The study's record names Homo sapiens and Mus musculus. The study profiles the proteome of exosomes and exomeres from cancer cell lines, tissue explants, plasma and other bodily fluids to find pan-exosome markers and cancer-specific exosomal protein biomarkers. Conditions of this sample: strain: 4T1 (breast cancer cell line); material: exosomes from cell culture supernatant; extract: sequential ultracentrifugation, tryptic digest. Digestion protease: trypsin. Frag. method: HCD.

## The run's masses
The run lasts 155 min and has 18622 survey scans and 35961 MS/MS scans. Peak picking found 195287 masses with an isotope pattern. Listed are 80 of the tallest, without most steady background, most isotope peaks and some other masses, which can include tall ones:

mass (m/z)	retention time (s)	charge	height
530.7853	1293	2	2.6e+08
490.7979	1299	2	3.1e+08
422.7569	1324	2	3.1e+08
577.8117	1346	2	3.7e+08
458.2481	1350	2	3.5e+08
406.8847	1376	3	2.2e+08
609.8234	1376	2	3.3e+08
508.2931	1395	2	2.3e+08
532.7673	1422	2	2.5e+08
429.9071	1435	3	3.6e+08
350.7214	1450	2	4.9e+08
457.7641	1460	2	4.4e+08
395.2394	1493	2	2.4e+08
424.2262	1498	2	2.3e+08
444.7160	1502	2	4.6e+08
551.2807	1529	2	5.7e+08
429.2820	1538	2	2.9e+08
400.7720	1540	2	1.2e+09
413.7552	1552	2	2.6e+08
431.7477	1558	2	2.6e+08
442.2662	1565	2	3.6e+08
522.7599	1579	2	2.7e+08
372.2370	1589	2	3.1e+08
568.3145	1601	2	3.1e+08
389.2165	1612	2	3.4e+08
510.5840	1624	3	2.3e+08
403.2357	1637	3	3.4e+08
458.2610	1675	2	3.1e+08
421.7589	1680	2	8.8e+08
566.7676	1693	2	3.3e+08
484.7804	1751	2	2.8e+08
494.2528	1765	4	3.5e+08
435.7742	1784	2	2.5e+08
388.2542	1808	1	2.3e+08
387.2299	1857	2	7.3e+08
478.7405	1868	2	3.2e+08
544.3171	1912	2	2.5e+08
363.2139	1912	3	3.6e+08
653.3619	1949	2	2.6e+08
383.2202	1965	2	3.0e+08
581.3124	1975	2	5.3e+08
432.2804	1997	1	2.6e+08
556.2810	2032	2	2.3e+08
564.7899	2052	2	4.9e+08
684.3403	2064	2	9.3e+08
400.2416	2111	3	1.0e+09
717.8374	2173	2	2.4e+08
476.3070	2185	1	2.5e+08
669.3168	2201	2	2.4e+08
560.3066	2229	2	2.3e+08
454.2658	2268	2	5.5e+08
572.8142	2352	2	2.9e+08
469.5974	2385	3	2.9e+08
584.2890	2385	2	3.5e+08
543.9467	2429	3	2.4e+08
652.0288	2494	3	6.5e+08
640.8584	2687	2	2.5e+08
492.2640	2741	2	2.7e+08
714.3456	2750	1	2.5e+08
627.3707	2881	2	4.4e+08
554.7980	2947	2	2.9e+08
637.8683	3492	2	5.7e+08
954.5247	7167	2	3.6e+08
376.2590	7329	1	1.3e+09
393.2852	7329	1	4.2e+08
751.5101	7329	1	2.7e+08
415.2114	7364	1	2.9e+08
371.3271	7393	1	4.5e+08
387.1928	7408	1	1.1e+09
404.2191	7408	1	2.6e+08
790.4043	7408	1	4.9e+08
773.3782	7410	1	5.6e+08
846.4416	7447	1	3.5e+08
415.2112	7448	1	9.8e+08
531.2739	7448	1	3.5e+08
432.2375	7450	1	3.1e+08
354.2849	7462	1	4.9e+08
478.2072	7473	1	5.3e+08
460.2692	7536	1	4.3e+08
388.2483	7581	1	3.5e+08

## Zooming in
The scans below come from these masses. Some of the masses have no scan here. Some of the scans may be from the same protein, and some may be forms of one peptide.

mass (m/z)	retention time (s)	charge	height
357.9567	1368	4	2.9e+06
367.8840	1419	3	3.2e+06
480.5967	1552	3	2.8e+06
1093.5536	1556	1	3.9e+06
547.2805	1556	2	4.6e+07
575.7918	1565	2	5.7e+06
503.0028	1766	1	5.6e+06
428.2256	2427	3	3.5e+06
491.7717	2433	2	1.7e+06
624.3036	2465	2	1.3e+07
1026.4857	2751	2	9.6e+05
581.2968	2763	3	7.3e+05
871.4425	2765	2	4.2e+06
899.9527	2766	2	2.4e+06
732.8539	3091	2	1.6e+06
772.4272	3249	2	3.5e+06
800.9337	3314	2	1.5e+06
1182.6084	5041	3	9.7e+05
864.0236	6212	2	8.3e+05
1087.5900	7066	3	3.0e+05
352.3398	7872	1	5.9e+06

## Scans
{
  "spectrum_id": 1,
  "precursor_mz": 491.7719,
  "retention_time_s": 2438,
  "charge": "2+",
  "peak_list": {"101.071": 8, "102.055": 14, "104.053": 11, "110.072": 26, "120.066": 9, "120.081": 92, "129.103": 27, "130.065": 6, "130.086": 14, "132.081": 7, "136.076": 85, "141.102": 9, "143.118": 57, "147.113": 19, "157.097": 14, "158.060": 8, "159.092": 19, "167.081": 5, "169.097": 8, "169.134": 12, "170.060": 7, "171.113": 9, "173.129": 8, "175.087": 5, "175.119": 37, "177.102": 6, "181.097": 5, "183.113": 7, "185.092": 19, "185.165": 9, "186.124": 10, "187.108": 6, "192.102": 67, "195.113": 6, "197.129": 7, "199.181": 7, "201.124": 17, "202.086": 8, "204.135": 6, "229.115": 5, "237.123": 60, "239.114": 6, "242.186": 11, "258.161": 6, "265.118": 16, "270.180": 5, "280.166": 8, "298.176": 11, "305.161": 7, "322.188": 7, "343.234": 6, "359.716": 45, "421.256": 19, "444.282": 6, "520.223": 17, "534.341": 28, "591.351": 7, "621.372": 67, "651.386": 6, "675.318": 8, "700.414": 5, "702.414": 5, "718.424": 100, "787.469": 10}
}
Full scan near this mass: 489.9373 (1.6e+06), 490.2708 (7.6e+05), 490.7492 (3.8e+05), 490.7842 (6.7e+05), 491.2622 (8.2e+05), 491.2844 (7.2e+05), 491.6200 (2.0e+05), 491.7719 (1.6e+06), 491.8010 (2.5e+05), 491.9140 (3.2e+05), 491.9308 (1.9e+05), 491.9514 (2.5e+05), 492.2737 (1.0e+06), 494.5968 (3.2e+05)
Sequence: YTPSIVFR (99%)
From: Transmembrane gamma-carboxyglutamic acid protein 4 (Prrg4, Q8BGN6)
Peak labels: 175.119 (y1) | 322.188 (y2) | 421.256 (y3) | 534.341 (y4) | 621.372 (y5) | 718.424 (y6) | 359.716 (y6++) | 265.118 (b2) | 305.161 (y2-NH3) | 700.414 (y6-H2O) | 237.123 (a2) | 157.097 (internal PS-CO) | 167.081 (internal PS-H2O) | 173.129 (internal SI-CO) | 183.113 (internal SI-H2O) | 185.092 (internal PS) | 201.124 (internal SI) | 280.166 (internal PSI-H2O) | 298.176 (internal PSI) | 120.081 (immonium F) | 136.076 (immonium Y)

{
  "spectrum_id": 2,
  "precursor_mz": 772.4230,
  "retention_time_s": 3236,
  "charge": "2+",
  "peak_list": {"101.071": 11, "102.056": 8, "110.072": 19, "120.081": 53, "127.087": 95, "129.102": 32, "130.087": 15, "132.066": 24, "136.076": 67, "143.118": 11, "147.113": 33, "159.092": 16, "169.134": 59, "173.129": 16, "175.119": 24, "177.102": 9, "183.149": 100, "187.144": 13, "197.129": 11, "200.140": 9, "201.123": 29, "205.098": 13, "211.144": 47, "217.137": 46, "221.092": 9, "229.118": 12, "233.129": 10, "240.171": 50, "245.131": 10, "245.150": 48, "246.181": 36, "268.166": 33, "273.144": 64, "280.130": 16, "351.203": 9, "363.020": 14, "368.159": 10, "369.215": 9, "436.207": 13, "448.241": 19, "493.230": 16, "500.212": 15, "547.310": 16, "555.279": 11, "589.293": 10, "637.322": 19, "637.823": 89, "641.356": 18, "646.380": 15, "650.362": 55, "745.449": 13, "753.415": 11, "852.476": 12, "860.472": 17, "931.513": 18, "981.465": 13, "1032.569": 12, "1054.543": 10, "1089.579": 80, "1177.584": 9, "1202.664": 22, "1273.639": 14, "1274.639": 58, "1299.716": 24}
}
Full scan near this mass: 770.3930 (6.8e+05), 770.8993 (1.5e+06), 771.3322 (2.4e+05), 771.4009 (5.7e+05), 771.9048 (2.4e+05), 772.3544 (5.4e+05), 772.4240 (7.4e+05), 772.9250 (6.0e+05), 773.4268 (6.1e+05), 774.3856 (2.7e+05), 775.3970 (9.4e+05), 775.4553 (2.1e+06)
Sequence: LMPLGTADVVVSDVK (99%)
From: Multivesicular body subunit 12A (Mvb12a, Q78HU3)
Peak labels: 147.113 (y1) | 246.181 (y2) | 448.241 (y4) | 547.310 (y5) | 646.380 (y6) | 745.449 (y7) | 860.472 (y8) | 931.513 (y9) | 1089.579 (y11) | 1202.664 (y12) | 1299.716 (y13) | 650.362 (y13++) | 245.131 (b2) | 129.102 (y1-H2O) | 130.087 (y1-NH3) | 641.356 (y13-H2O++) | 217.137 (a2) | 268.166 (internal PLG) | 369.215 (internal PLGT) | 555.279 (internal PLGTAD)

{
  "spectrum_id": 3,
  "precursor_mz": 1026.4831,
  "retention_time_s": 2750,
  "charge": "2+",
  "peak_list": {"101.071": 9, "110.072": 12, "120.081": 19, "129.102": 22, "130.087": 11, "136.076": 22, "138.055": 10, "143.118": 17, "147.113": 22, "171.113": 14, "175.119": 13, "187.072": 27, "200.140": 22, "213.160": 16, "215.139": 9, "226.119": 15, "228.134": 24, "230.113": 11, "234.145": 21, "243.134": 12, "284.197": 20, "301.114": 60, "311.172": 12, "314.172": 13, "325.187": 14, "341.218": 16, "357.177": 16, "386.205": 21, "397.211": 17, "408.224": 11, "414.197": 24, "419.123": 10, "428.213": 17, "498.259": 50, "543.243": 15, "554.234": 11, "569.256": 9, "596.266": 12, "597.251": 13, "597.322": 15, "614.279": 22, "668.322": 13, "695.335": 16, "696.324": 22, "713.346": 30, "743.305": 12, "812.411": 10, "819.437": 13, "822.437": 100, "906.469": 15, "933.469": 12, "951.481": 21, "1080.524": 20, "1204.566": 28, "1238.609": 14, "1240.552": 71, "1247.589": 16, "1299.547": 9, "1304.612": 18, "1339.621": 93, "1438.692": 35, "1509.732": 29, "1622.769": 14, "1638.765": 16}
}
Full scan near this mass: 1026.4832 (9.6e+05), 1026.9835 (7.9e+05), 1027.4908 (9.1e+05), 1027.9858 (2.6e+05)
Sequence: GENLEAVVC[Carbamidomethyl]EEPQVTYSK (99%)
From: CD99 antigen-like protein 2 (Cd99l2, Q8BIF0)
Peak labels: 147.113 (y1) | 234.145 (y2) | 397.211 (y3) | 498.259 (y4) | 597.322 (y5) | 822.437 (y7) | 951.481 (y8) | 1080.524 (y9) | 1240.552 (y10) | 1339.621 (y11) | 1438.692 (y12) | 1509.732 (y13) | 1638.765 (y14) | 187.072 (b2) | 301.114 (b3) | 414.197 (b4) | 543.243 (b5) | 614.279 (b6) | 713.346 (b7) | 812.411 (b8) | 129.102 (y1-H2O) | 130.087 (y1-NH3) | 596.266 (b6-H2O) | 597.251 (b6-NH3) | 695.335 (b7-H2O) | 696.324 (b7-NH3) | 386.205 (a4) | 143.118 (internal AV-CO) | 171.113 (internal AV) | 200.140 (internal NL-CO) | 215.139 (internal LE-CO) | 226.119 (internal PQ) | 228.134 (internal NL) | 243.134 (internal LE) | 314.172 (internal LEA) | 325.187 (internal PQV) | 357.177 (internal ENL) | 419.123 (internal C[Carbamidomethyl]EE) | 428.213 (internal NLEA) | 101.071 (immonium Q) | 136.076 (immonium Y)

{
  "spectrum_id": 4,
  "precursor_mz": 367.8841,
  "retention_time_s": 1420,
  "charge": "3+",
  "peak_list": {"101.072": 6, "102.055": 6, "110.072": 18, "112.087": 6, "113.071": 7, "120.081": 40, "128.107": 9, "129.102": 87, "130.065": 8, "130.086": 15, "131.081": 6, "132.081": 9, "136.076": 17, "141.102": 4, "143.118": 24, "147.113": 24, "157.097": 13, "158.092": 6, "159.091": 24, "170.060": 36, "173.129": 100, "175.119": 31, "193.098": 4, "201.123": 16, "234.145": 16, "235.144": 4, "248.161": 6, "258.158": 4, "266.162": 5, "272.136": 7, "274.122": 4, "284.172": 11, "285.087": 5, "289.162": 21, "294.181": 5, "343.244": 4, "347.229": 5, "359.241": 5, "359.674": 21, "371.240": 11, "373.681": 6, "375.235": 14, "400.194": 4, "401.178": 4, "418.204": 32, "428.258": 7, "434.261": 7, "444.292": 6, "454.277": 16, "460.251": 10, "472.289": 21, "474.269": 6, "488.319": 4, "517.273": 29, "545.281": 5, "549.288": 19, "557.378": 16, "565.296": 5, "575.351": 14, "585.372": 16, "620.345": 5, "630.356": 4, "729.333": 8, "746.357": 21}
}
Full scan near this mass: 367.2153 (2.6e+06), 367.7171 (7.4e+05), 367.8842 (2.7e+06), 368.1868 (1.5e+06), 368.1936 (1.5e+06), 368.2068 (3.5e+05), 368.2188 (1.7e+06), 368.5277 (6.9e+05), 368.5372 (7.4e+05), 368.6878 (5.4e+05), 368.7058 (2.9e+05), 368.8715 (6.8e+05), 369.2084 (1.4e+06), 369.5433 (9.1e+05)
Sequence: RTLTLVENR (99%)
From: Immunoglobulin superfamily member 3 (Igsf3, Q6ZQA6)
Peak labels: 175.119 (y1) | 289.162 (y2) | 418.204 (y3) | 517.273 (y4) | 630.356 (y5) | 258.158 (b2) | 371.240 (b3) | 472.289 (b4) | 585.372 (b5) | 158.092 (y1-NH3) | 272.136 (y2-NH3) | 400.194 (y3-H2O) | 401.178 (y3-NH3) | 454.277 (b4-H2O) | 343.244 (a3) | 444.292 (a4) | 557.378 (a5) | 102.055 (immonium E) | 112.087 (immonium R-NH3)

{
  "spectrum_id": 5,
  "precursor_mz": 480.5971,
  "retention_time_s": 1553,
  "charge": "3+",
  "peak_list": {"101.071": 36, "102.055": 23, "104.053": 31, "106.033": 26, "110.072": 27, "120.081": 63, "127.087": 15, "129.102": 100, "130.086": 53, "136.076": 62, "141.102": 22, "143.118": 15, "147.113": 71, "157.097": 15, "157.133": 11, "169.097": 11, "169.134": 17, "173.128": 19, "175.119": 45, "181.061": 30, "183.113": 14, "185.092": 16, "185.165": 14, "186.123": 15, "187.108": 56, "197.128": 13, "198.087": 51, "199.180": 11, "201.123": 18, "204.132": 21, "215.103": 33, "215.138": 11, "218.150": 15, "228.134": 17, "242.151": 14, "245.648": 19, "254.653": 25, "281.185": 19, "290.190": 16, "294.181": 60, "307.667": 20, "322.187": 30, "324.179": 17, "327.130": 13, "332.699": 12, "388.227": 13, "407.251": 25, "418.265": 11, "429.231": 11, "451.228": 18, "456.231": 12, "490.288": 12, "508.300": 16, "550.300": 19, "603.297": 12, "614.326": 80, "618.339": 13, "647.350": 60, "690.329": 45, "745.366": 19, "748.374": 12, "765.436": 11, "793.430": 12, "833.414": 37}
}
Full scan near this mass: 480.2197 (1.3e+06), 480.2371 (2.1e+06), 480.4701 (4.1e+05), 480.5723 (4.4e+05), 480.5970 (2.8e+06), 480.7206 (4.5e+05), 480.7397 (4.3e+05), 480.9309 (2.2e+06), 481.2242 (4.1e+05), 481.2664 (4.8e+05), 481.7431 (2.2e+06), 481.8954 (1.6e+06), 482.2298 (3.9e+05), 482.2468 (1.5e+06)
Sequence: RLHTVGEPVEFR (99%)
From: Immunoglobulin superfamily member 3 (Igsf3, Q6ZQA6)
Peak labels: 175.119 (y1) | 322.187 (y2) | 451.228 (y3) | 550.300 (y4) | 647.350 (y5) | 324.179 (y5++) | 833.414 (y7) | 407.251 (b3) | 204.132 (b3++) | 508.300 (b4) | 254.653 (b4++) | 332.699 (b6++) | 793.430 (b7) | 127.087 (b2-NH3++) | 490.288 (b4-H2O) | 245.648 (b4-H2O++) | 765.436 (a7) | 102.055 (immonium E) | 110.072 (immonium H) | 120.081 (immonium F)

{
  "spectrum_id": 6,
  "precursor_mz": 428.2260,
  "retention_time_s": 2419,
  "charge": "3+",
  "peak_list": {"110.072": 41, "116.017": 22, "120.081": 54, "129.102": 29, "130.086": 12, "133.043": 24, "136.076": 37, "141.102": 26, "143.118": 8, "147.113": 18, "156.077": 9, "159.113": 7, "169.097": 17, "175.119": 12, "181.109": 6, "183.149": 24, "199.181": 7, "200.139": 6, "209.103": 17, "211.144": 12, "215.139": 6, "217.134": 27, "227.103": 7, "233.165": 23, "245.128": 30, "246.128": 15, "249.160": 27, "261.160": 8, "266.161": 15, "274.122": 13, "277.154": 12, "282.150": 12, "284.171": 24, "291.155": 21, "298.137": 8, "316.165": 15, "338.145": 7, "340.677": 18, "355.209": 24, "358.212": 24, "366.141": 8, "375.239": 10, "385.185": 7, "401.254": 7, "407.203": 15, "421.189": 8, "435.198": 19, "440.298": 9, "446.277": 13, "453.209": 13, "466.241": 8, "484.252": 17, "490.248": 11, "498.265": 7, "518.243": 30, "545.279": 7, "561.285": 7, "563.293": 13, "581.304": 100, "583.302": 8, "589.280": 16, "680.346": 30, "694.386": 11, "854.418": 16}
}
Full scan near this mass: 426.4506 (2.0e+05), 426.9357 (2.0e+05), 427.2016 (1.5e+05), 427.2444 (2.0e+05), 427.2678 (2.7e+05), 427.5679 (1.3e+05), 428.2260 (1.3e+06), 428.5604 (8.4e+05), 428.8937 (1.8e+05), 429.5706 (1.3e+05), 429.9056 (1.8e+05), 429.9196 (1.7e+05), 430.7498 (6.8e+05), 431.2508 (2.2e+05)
Sequence: APFLC[Carbamidomethyl]LPEAHK (99%)
From: Endoglin (Eng, Q63961)
Peak labels: 147.113 (y1) | 284.171 (y2) | 355.209 (y3) | 484.252 (y4) | 581.304 (y5) | 291.155 (y5++) | 694.386 (y6) | 854.418 (y7) | 169.097 (b2) | 316.165 (b3) | 589.280 (b5) | 129.102 (y1-H2O) | 130.086 (y1-NH3) | 266.161 (y2-H2O) | 466.241 (y4-H2O) | 563.293 (y5-H2O) | 282.150 (y5-H2O++) | 141.102 (a2) | 561.285 (a5) | 181.109 (internal AH-CO) | 183.149 (internal LP-CO) | 209.103 (internal AH) | 211.144 (internal LP) | 217.134 (internal PF-CO) | 227.103 (internal PE) | 233.165 (internal FL-CO) | 245.128 (internal PF) | 246.128 (internal LC[Carbamidomethyl]-CO) | 261.160 (internal FL) | 274.122 (internal LC[Carbamidomethyl]) | 298.137 (internal PEA) | 338.145 (internal EAH) | 358.212 (internal PFL) | 421.189 (internal FLC[Carbamidomethyl]) | 435.198 (internal PEAH) | 518.243 (internal PFLC[Carbamidomethyl]) | 110.072 (immonium H) | 120.081 (immonium F) | 133.043 (immonium C(cam))

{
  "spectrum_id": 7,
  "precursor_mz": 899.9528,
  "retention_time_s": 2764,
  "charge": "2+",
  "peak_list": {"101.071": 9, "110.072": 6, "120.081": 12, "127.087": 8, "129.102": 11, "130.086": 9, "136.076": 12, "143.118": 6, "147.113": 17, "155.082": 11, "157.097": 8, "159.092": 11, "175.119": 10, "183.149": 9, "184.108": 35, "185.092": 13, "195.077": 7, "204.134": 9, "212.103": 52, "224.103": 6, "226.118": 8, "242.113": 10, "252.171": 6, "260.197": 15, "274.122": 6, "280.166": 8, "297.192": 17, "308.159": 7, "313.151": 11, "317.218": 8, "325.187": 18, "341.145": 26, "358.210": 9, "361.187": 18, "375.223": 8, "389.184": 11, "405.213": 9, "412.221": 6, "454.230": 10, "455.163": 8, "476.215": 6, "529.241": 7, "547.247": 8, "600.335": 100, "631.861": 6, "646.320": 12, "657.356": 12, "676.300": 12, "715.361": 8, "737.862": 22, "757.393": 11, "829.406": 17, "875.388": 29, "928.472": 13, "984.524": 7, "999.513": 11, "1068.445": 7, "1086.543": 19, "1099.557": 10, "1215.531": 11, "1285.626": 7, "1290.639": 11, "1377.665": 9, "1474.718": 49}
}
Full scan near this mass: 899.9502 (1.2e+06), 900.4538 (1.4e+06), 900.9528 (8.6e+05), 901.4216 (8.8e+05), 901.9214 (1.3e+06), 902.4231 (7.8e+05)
Sequence: [Carbamidomethyl]-GPLPSGFSAVNDPQDIK (65%); something else (35%)
From: Multivesicular body subunit 12A (Mvb12a, Q78HU3), if the peptide is right
Peak labels: 147.113 (y1) | 260.197 (y2) | 375.223 (y3) | 600.335 (y5) | 715.361 (y6) | 829.406 (y7) | 928.472 (y8) | 999.513 (y9) | 1086.543 (y10) | 1290.639 (y12) | 1377.665 (y13) | 1474.718 (y14) | 737.862 (y14++) | 212.103 (b2) | 325.187 (b3) | 129.102 (y1-H2O) | 130.086 (y1-NH3) | 184.108 (a2) | 297.192 (a3) | 157.097 (internal PS-CO) | 185.092 (internal PS) | 224.103 (internal PSG-H2O) | 226.118 (internal PQ) | 242.113 (internal PSG) | 341.145 (internal DPQ) | 389.184 (internal PSGF) | 405.213 (internal FSAV) | 454.230 (internal PQDI) | 476.215 (internal PSGFS) | 101.071 (immonium Q) | 120.081 (immonium F)

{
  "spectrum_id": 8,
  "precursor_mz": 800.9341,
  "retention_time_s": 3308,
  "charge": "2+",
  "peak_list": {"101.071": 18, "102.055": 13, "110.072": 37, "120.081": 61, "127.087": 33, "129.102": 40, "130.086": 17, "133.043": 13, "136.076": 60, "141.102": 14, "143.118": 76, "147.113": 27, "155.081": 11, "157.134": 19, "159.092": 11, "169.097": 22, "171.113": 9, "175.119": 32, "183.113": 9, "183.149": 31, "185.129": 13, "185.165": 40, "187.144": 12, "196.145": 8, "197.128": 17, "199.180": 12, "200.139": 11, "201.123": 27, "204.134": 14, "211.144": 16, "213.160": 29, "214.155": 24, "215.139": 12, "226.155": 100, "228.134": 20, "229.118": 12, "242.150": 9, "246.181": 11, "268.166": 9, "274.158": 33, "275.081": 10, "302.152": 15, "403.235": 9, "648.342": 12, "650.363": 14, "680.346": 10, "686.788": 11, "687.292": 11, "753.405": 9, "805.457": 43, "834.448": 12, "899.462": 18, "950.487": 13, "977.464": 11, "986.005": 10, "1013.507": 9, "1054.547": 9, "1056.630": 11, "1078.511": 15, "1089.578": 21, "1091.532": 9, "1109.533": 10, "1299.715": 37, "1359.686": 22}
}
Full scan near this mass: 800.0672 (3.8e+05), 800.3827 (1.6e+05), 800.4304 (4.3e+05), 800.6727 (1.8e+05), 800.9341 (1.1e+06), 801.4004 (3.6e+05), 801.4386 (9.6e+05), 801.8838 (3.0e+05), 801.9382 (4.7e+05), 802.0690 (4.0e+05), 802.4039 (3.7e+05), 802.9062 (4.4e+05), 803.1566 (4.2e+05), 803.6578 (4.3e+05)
Sequence: [Carbamidomethyl]-LMPLGTADVVVSDVK (40%); something else (60%)
From: Multivesicular body subunit 12A (Mvb12a, Q78HU3), if the peptide is right
Peak labels: 147.113 (y1) | 246.181 (y2) | 1089.578 (y11) | 1299.715 (y13) | 650.363 (y13++) | 171.113 (b1) | 302.152 (b2) | 129.102 (y1-H2O) | 130.086 (y1-NH3) | 143.118 (a1) | 274.158 (a2) | 268.166 (internal PLG)

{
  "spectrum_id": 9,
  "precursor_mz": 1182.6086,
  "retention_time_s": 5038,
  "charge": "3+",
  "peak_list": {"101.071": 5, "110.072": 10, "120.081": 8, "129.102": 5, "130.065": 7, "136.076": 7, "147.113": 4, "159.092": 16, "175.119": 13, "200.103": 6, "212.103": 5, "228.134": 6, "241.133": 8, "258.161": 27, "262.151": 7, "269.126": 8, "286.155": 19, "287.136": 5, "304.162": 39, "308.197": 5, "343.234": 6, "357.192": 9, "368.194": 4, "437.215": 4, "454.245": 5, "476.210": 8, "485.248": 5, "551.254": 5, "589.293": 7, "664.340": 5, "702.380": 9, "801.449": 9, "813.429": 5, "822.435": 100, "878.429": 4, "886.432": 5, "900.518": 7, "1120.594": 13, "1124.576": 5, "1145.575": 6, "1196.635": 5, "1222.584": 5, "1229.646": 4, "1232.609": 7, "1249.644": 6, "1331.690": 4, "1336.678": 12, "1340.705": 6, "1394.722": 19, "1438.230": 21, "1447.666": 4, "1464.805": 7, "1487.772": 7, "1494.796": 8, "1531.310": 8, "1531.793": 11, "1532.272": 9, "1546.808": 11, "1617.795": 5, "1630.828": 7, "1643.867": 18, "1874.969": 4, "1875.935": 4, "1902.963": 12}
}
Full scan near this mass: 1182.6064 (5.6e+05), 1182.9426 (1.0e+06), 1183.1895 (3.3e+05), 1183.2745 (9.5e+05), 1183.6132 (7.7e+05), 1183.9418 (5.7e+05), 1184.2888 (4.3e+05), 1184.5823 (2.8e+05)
Sequence: WVAQSVSPSPDRFGLFGAPPLSEGYVVLLGDER (99%)
From: Glyco-gag polyprotein (A0A068F126)
Peak labels: 175.119 (y1) | 304.162 (y2) | 476.210 (y4) | 589.293 (y5) | 702.380 (y6) | 801.449 (y7) | 900.518 (y8) | 1120.594 (y10) | 1249.644 (y11) | 1336.678 (y12) | 1546.808 (y14) | 1643.867 (y15) | 822.435 (y15++) | 1196.635 (y22++) | 1394.722 (y26++) | 1438.230 (y27++) | 1487.772 (y28++) | 1630.828 (y31++) | 286.155 (b2) | 357.192 (b3) | 485.248 (b4) | 1902.963 (b18) | 287.136 (y2-NH3) | 1232.609 (y11-NH3) | 813.429 (y15-H2O++) | 258.161 (a2) | 200.103 (internal AQ) | 308.197 (internal PPL) | 101.071 (immonium Q) | 120.081 (immonium F) | 136.076 (immonium Y) | 159.092 (immonium W)

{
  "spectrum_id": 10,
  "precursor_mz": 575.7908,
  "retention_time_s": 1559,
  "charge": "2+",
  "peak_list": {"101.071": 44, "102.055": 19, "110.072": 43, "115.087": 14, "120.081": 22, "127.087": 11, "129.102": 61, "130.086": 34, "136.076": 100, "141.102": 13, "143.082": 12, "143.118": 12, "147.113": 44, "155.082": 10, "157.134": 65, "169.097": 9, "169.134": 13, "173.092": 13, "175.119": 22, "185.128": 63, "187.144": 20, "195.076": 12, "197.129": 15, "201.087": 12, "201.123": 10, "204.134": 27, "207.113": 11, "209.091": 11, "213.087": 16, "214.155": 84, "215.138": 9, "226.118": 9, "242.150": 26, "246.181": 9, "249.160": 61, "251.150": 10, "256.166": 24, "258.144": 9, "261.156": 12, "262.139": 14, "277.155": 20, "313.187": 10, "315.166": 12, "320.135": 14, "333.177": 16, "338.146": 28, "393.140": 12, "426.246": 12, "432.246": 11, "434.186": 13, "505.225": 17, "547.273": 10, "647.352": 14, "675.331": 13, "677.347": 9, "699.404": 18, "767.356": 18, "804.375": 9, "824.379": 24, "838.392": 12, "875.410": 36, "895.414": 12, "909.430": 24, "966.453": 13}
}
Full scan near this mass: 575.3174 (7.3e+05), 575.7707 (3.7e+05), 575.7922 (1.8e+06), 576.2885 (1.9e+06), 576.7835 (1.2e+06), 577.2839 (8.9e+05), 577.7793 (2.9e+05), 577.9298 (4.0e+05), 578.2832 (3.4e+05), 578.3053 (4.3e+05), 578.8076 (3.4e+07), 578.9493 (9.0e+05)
Sequence: no reliable match

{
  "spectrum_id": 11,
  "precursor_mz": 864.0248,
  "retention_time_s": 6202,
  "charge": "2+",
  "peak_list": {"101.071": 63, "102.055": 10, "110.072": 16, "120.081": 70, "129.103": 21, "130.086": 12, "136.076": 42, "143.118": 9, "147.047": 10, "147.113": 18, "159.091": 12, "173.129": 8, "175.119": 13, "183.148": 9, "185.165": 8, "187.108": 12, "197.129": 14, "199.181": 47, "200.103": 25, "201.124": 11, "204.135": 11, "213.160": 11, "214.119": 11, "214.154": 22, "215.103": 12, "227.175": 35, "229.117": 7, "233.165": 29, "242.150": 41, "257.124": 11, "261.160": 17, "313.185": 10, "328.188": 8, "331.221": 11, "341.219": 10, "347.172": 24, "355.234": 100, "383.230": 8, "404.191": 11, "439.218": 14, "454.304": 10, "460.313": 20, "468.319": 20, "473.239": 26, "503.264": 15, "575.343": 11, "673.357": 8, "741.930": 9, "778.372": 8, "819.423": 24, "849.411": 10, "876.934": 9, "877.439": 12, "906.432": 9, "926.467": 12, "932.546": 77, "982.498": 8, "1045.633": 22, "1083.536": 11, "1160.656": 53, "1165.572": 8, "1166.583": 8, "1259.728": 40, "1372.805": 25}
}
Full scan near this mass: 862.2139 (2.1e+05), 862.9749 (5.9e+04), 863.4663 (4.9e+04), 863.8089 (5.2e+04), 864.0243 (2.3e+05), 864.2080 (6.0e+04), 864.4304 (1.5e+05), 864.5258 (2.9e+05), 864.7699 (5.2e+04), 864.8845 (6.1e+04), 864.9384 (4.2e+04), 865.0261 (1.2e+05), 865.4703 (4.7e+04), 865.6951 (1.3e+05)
Sequence: LLQLVDLPFLDSLLK (99%)
From: DEP domain-containing protein 7 (Depdc7, Q91WS7)
Peak labels: 147.113 (y1) | 460.313 (y4) | 575.343 (y5) | 932.546 (y8) | 1045.633 (y9) | 1160.656 (y10) | 1259.728 (y11) | 1372.805 (y12) | 227.175 (b2) | 355.234 (b3) | 468.319 (b4) | 129.103 (y1-H2O) | 130.086 (y1-NH3) | 741.930 (y13-H2O++) | 199.181 (a2) | 173.129 (internal SL-CO) | 185.165 (internal LV-CO) | 187.108 (internal VD-CO) | 201.124 (internal SL) | 213.160 (internal LV) | 214.154 (internal LQ-CO) | 215.103 (internal VD) | 229.117 (internal DL) | 233.165 (internal FL-CO) | 242.150 (internal LQ) | 261.160 (internal FL) | 328.188 (internal LVD) | 341.219 (internal QLV) | 454.304 (internal LQLV) | 473.239 (internal DLPF) | 673.357 (internal PFLDSL) | 101.071 (immonium Q) | 120.081 (immonium F)

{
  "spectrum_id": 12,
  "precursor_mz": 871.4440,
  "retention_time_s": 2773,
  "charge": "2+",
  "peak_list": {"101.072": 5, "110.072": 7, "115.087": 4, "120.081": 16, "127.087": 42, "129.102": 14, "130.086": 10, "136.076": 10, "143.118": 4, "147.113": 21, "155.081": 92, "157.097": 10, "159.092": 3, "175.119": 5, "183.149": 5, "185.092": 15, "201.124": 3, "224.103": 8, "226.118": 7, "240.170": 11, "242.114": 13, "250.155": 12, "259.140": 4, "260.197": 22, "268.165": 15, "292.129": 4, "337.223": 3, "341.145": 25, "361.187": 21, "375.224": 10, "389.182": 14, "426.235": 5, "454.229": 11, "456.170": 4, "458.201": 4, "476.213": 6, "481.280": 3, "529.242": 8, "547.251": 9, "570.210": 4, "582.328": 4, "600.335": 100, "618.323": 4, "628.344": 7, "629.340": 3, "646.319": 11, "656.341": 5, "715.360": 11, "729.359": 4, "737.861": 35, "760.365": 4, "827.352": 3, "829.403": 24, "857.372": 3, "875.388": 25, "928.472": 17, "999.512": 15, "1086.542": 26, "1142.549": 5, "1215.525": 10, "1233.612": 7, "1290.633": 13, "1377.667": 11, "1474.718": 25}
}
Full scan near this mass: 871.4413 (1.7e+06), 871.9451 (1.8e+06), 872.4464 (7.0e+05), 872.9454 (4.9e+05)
Sequence: GPLPSGFSAVNDPQDIK (99%)
From: Multivesicular body subunit 12A (Mvb12a, Q78HU3)
Peak labels: 147.113 (y1) | 260.197 (y2) | 375.224 (y3) | 600.335 (y5) | 715.360 (y6) | 829.403 (y7) | 928.472 (y8) | 999.512 (y9) | 1086.542 (y10) | 1233.612 (y11) | 1290.633 (y12) | 1377.667 (y13) | 1474.718 (y14) | 737.861 (y14++) | 155.081 (b2) | 268.165 (b3) | 656.341 (b7) | 1142.549 (b12) | 129.102 (y1-H2O) | 130.086 (y1-NH3) | 582.328 (y5-H2O) | 250.155 (b3-H2O) | 127.087 (a2) | 240.170 (a3) | 628.344 (a7) | 157.097 (internal PS-CO) | 185.092 (internal PS) | 224.103 (internal PSG-H2O) | 226.118 (internal PQ) | 242.114 (internal PSG) | 292.129 (internal SGF) | 341.145 (internal DPQ) | 389.182 (internal PSGF) | 454.229 (internal PQDI) | 456.170 (internal DPQD) | 476.213 (internal PSGFS) | 547.251 (internal PSGFSA) | 101.072 (immonium Q) | 120.081 (immonium F)

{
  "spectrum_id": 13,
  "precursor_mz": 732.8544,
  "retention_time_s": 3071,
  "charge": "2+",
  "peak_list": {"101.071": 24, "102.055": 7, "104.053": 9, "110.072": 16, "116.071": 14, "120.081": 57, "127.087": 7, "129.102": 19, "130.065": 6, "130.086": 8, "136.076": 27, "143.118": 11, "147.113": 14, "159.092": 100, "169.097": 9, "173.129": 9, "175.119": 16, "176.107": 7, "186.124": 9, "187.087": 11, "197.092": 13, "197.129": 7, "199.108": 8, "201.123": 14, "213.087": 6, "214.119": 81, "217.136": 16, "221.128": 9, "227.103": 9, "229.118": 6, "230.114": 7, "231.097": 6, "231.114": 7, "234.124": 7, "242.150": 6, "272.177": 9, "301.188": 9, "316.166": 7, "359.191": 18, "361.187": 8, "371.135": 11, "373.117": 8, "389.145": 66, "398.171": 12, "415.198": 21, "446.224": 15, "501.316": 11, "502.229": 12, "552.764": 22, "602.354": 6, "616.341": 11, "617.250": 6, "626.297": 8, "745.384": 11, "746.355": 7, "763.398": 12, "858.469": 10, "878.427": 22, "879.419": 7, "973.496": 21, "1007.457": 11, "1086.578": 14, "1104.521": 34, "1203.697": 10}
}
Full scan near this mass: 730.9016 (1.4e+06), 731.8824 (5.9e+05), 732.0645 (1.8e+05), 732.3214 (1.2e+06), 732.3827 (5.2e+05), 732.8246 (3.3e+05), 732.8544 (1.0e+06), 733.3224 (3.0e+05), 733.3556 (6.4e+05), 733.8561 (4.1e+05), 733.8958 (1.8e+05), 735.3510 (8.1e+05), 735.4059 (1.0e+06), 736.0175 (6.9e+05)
Sequence: VNFPEN[Deamidated]GFLSPDK (99%)
From: DnaJ homolog subfamily A member 1 (Dnaja1, P63037)
Peak labels: 147.113 (y1) | 359.191 (y3) | 446.224 (y4) | 763.398 (y7) | 878.427 (y8) | 1104.521 (y10) | 552.764 (y10++) | 626.297 (y11++) | 214.119 (b2) | 361.187 (b3) | 129.102 (y1-H2O) | 130.086 (y1-NH3) | 745.384 (y7-H2O) | 197.092 (b2-NH3) | 186.124 (a2) | 102.055 (immonium E) | 120.081 (immonium F)

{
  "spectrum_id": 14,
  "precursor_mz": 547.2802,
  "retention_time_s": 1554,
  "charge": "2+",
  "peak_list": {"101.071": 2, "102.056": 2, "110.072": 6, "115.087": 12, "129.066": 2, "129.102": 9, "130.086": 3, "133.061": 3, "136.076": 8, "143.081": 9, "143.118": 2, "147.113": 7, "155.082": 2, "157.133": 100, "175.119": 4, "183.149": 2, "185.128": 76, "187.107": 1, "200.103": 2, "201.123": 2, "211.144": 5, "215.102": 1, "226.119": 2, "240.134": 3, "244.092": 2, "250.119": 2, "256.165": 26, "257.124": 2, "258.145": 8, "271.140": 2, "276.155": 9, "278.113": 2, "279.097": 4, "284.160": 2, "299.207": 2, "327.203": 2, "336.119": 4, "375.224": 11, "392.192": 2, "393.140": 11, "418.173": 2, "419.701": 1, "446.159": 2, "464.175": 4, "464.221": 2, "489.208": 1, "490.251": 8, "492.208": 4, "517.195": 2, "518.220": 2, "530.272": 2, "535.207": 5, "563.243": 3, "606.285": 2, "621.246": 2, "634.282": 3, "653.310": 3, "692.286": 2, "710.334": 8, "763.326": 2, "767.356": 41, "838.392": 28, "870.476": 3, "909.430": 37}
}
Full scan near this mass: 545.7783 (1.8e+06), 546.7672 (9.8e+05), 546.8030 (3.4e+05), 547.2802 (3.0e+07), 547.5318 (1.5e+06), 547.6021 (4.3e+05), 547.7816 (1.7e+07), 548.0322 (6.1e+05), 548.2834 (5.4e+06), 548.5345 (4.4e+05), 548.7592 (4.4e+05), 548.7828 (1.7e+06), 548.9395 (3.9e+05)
Sequence: ALAAGGYDVEK (99%)
From: Histone H1.5 (H1-5, P43276)
Peak labels: 147.113 (y1) | 276.155 (y2) | 375.224 (y3) | 490.251 (y4) | 653.310 (y5) | 710.334 (y6) | 767.356 (y7) | 838.392 (y8) | 419.701 (y8++) | 909.430 (y9) | 185.128 (b2) | 256.165 (b3) | 327.203 (b4) | 129.102 (y1-H2O) | 130.086 (y1-NH3) | 258.145 (y2-H2O) | 157.133 (a2) | 299.207 (a4) | 101.071 (internal AG-CO) | 115.087 (internal AA-CO) | 129.066 (internal AG) | 143.081 (internal AA) | 187.107 (internal DV-CO) | 200.103 (internal AAG) | 215.102 (internal DV) | 257.124 (internal AAGG) | 278.113 (internal GGY) | 279.097 (internal YD) | 336.119 (internal GYD) | 393.140 (internal GGYD) | 102.056 (immonium E) | 136.076 (immonium Y)

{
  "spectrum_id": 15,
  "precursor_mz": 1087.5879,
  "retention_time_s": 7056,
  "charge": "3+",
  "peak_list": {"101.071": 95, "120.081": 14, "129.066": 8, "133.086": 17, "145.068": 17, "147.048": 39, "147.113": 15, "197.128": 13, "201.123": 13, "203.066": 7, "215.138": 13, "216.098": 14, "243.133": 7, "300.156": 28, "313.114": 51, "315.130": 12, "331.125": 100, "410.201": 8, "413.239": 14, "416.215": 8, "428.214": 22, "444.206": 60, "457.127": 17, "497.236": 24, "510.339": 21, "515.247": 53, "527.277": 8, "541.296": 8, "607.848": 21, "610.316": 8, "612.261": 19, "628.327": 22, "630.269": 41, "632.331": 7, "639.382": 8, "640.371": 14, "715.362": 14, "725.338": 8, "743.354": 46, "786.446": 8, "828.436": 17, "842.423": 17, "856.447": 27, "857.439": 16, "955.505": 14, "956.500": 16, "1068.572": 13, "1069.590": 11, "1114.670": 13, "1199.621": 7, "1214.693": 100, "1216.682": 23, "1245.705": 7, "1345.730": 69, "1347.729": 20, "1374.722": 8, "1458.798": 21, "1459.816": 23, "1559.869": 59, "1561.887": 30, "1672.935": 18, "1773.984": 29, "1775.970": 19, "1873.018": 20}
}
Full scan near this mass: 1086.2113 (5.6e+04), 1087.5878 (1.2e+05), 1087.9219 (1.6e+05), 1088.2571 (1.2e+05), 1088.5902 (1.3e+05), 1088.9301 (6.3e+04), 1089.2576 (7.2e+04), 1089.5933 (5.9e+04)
Sequence: DSQIADILSTSGTVVTITIMPAFIFEHIIK (99%)
From: Syntenin-1 (SDCBP, O00560, Homo sapiens)
Peak labels: 147.113 (y1) | 510.339 (y4) | 639.382 (y5) | 786.446 (y6) | 1214.693 (y10) | 607.848 (y10++) | 1345.730 (y11) | 1458.798 (y12) | 1559.869 (y13) | 1672.935 (y14) | 1773.984 (y15) | 203.066 (b2) | 331.125 (b3) | 444.206 (b4) | 515.247 (b5) | 630.269 (b6) | 743.354 (b7) | 856.447 (b8) | 313.114 (b3-H2O) | 497.236 (b5-H2O) | 612.261 (b6-H2O) | 725.338 (b7-H2O) | 416.215 (a4) | 715.362 (a7) | 197.128 (internal TI-H2O) | 201.123 (internal LS) | 215.138 (internal TI) | 216.098 (internal SQ) | 300.156 (internal IAD) | 413.239 (internal IADI) | 428.214 (internal QIAD) | 101.071 (immonium Q) | 120.081 (immonium F)

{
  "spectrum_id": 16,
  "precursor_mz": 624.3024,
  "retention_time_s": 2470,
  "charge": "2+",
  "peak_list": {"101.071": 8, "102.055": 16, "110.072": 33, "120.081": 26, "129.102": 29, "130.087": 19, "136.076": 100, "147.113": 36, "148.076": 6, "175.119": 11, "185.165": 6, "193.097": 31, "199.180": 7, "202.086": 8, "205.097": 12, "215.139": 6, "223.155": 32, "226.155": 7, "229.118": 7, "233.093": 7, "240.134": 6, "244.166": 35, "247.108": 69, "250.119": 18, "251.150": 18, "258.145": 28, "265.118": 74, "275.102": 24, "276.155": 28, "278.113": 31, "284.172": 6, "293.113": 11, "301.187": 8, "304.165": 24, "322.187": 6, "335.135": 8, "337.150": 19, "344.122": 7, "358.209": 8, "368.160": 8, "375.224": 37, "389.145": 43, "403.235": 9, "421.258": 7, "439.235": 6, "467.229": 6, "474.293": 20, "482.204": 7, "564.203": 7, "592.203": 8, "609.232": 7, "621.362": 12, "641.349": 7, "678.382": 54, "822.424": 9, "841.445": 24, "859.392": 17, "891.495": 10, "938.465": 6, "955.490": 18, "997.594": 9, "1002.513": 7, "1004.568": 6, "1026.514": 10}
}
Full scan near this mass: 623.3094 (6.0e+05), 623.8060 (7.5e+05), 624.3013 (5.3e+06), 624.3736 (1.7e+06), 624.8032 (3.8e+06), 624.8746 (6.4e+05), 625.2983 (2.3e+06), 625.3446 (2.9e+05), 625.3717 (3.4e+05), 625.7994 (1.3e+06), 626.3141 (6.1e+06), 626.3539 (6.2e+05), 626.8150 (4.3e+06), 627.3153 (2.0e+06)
Sequence: EYNYGFVVEK (99%)
From: Multivesicular body subunit 12A (Mvb12a, Q78HU3)
Peak labels: 147.113 (y1) | 276.155 (y2) | 375.224 (y3) | 474.293 (y4) | 621.362 (y5) | 678.382 (y6) | 841.445 (y7) | 955.490 (y8) | 293.113 (b2) | 129.102 (y1-H2O) | 130.087 (y1-NH3) | 258.145 (y2-H2O) | 938.465 (y8-NH3) | 275.102 (b2-H2O) | 389.145 (b3-H2O) | 609.232 (b5-H2O) | 102.055 (a1) | 265.118 (a2) | 205.097 (internal GF) | 229.118 (internal VE) | 250.119 (internal YN-CO) | 278.113 (internal YN) | 304.165 (internal GFV) | 335.135 (internal NYG) | 368.160 (internal YGF) | 403.235 (internal GFVV) | 467.229 (internal YGFV) | 482.204 (internal NYGF) | 120.081 (immonium F) | 136.076 (immonium Y)
Another precursor seems to contribute: HIAVVLEEIPK, charge 2, m/z 624.37; its peaks: 244.166 (y2) | 251.150 (b2) | 322.187 (b3) | 421.258 (b4) | 891.495 (b8) | 997.594 (y9)

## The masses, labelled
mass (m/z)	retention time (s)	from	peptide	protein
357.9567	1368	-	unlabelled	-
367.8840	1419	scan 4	RTLTLVENR	Igsf3
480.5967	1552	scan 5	RLHTVGEPVEFR	Igsf3
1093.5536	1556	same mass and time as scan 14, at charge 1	ALAAGGYDVEK	H1-5
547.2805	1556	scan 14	ALAAGGYDVEK	H1-5
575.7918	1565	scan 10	unlabelled	-
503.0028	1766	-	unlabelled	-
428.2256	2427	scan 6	APFLC[Carbamidomethyl]LPEAHK	Eng
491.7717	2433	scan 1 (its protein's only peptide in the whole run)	YTPSIVFR	Prrg4 (rests on one peptide)
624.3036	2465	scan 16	EYNYGFVVEK	Mvb12a
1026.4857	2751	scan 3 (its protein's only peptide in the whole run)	GENLEAVVC[Carbamidomethyl]EEPQVTYSK	Cd99l2 (rests on one peptide)
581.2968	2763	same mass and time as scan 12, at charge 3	GPLPSGFSAVNDPQDIK	Mvb12a
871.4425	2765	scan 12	GPLPSGFSAVNDPQDIK	Mvb12a
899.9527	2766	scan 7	[Carbamidomethyl]-GPLPSGFSAVNDPQDIK (uncertain)	Mvb12a, if the peptide is right
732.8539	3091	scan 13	VNFPEN[Deamidated]GFLSPDK	Dnaja1
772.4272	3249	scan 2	LMPLGTADVVVSDVK	Mvb12a
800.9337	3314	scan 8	[Carbamidomethyl]-LMPLGTADVVVSDVK (only a guess)	Mvb12a, if the peptide is right
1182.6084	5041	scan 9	WVAQSVSPSPDRFGLFGAPPLSEGYVVLLGDER	Glyco-gag polyprotein (A0A068F126)
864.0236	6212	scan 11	LLQLVDLPFLDSLLK	Depdc7
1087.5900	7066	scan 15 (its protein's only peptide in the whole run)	DSQIADILSTSGTVVTITIMPAFIFEHIIK	SDCBP (rests on one peptide)
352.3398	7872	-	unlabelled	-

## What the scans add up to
- Scans 2, 12 and 16: 3 peptides of Multivesicular body subunit 12A (Mvb12a, Q78HU3). These scans cover residues 78-94, 107-121 and 251-260 of its 271 residues. Scans 7 and 8 may belong here too.
- Scans 4 and 5: 2 peptides of Immunoglobulin superfamily member 3 (Igsf3, Q6ZQA6). These scans cover residues 290-301 and 687-695 of its 1194 residues.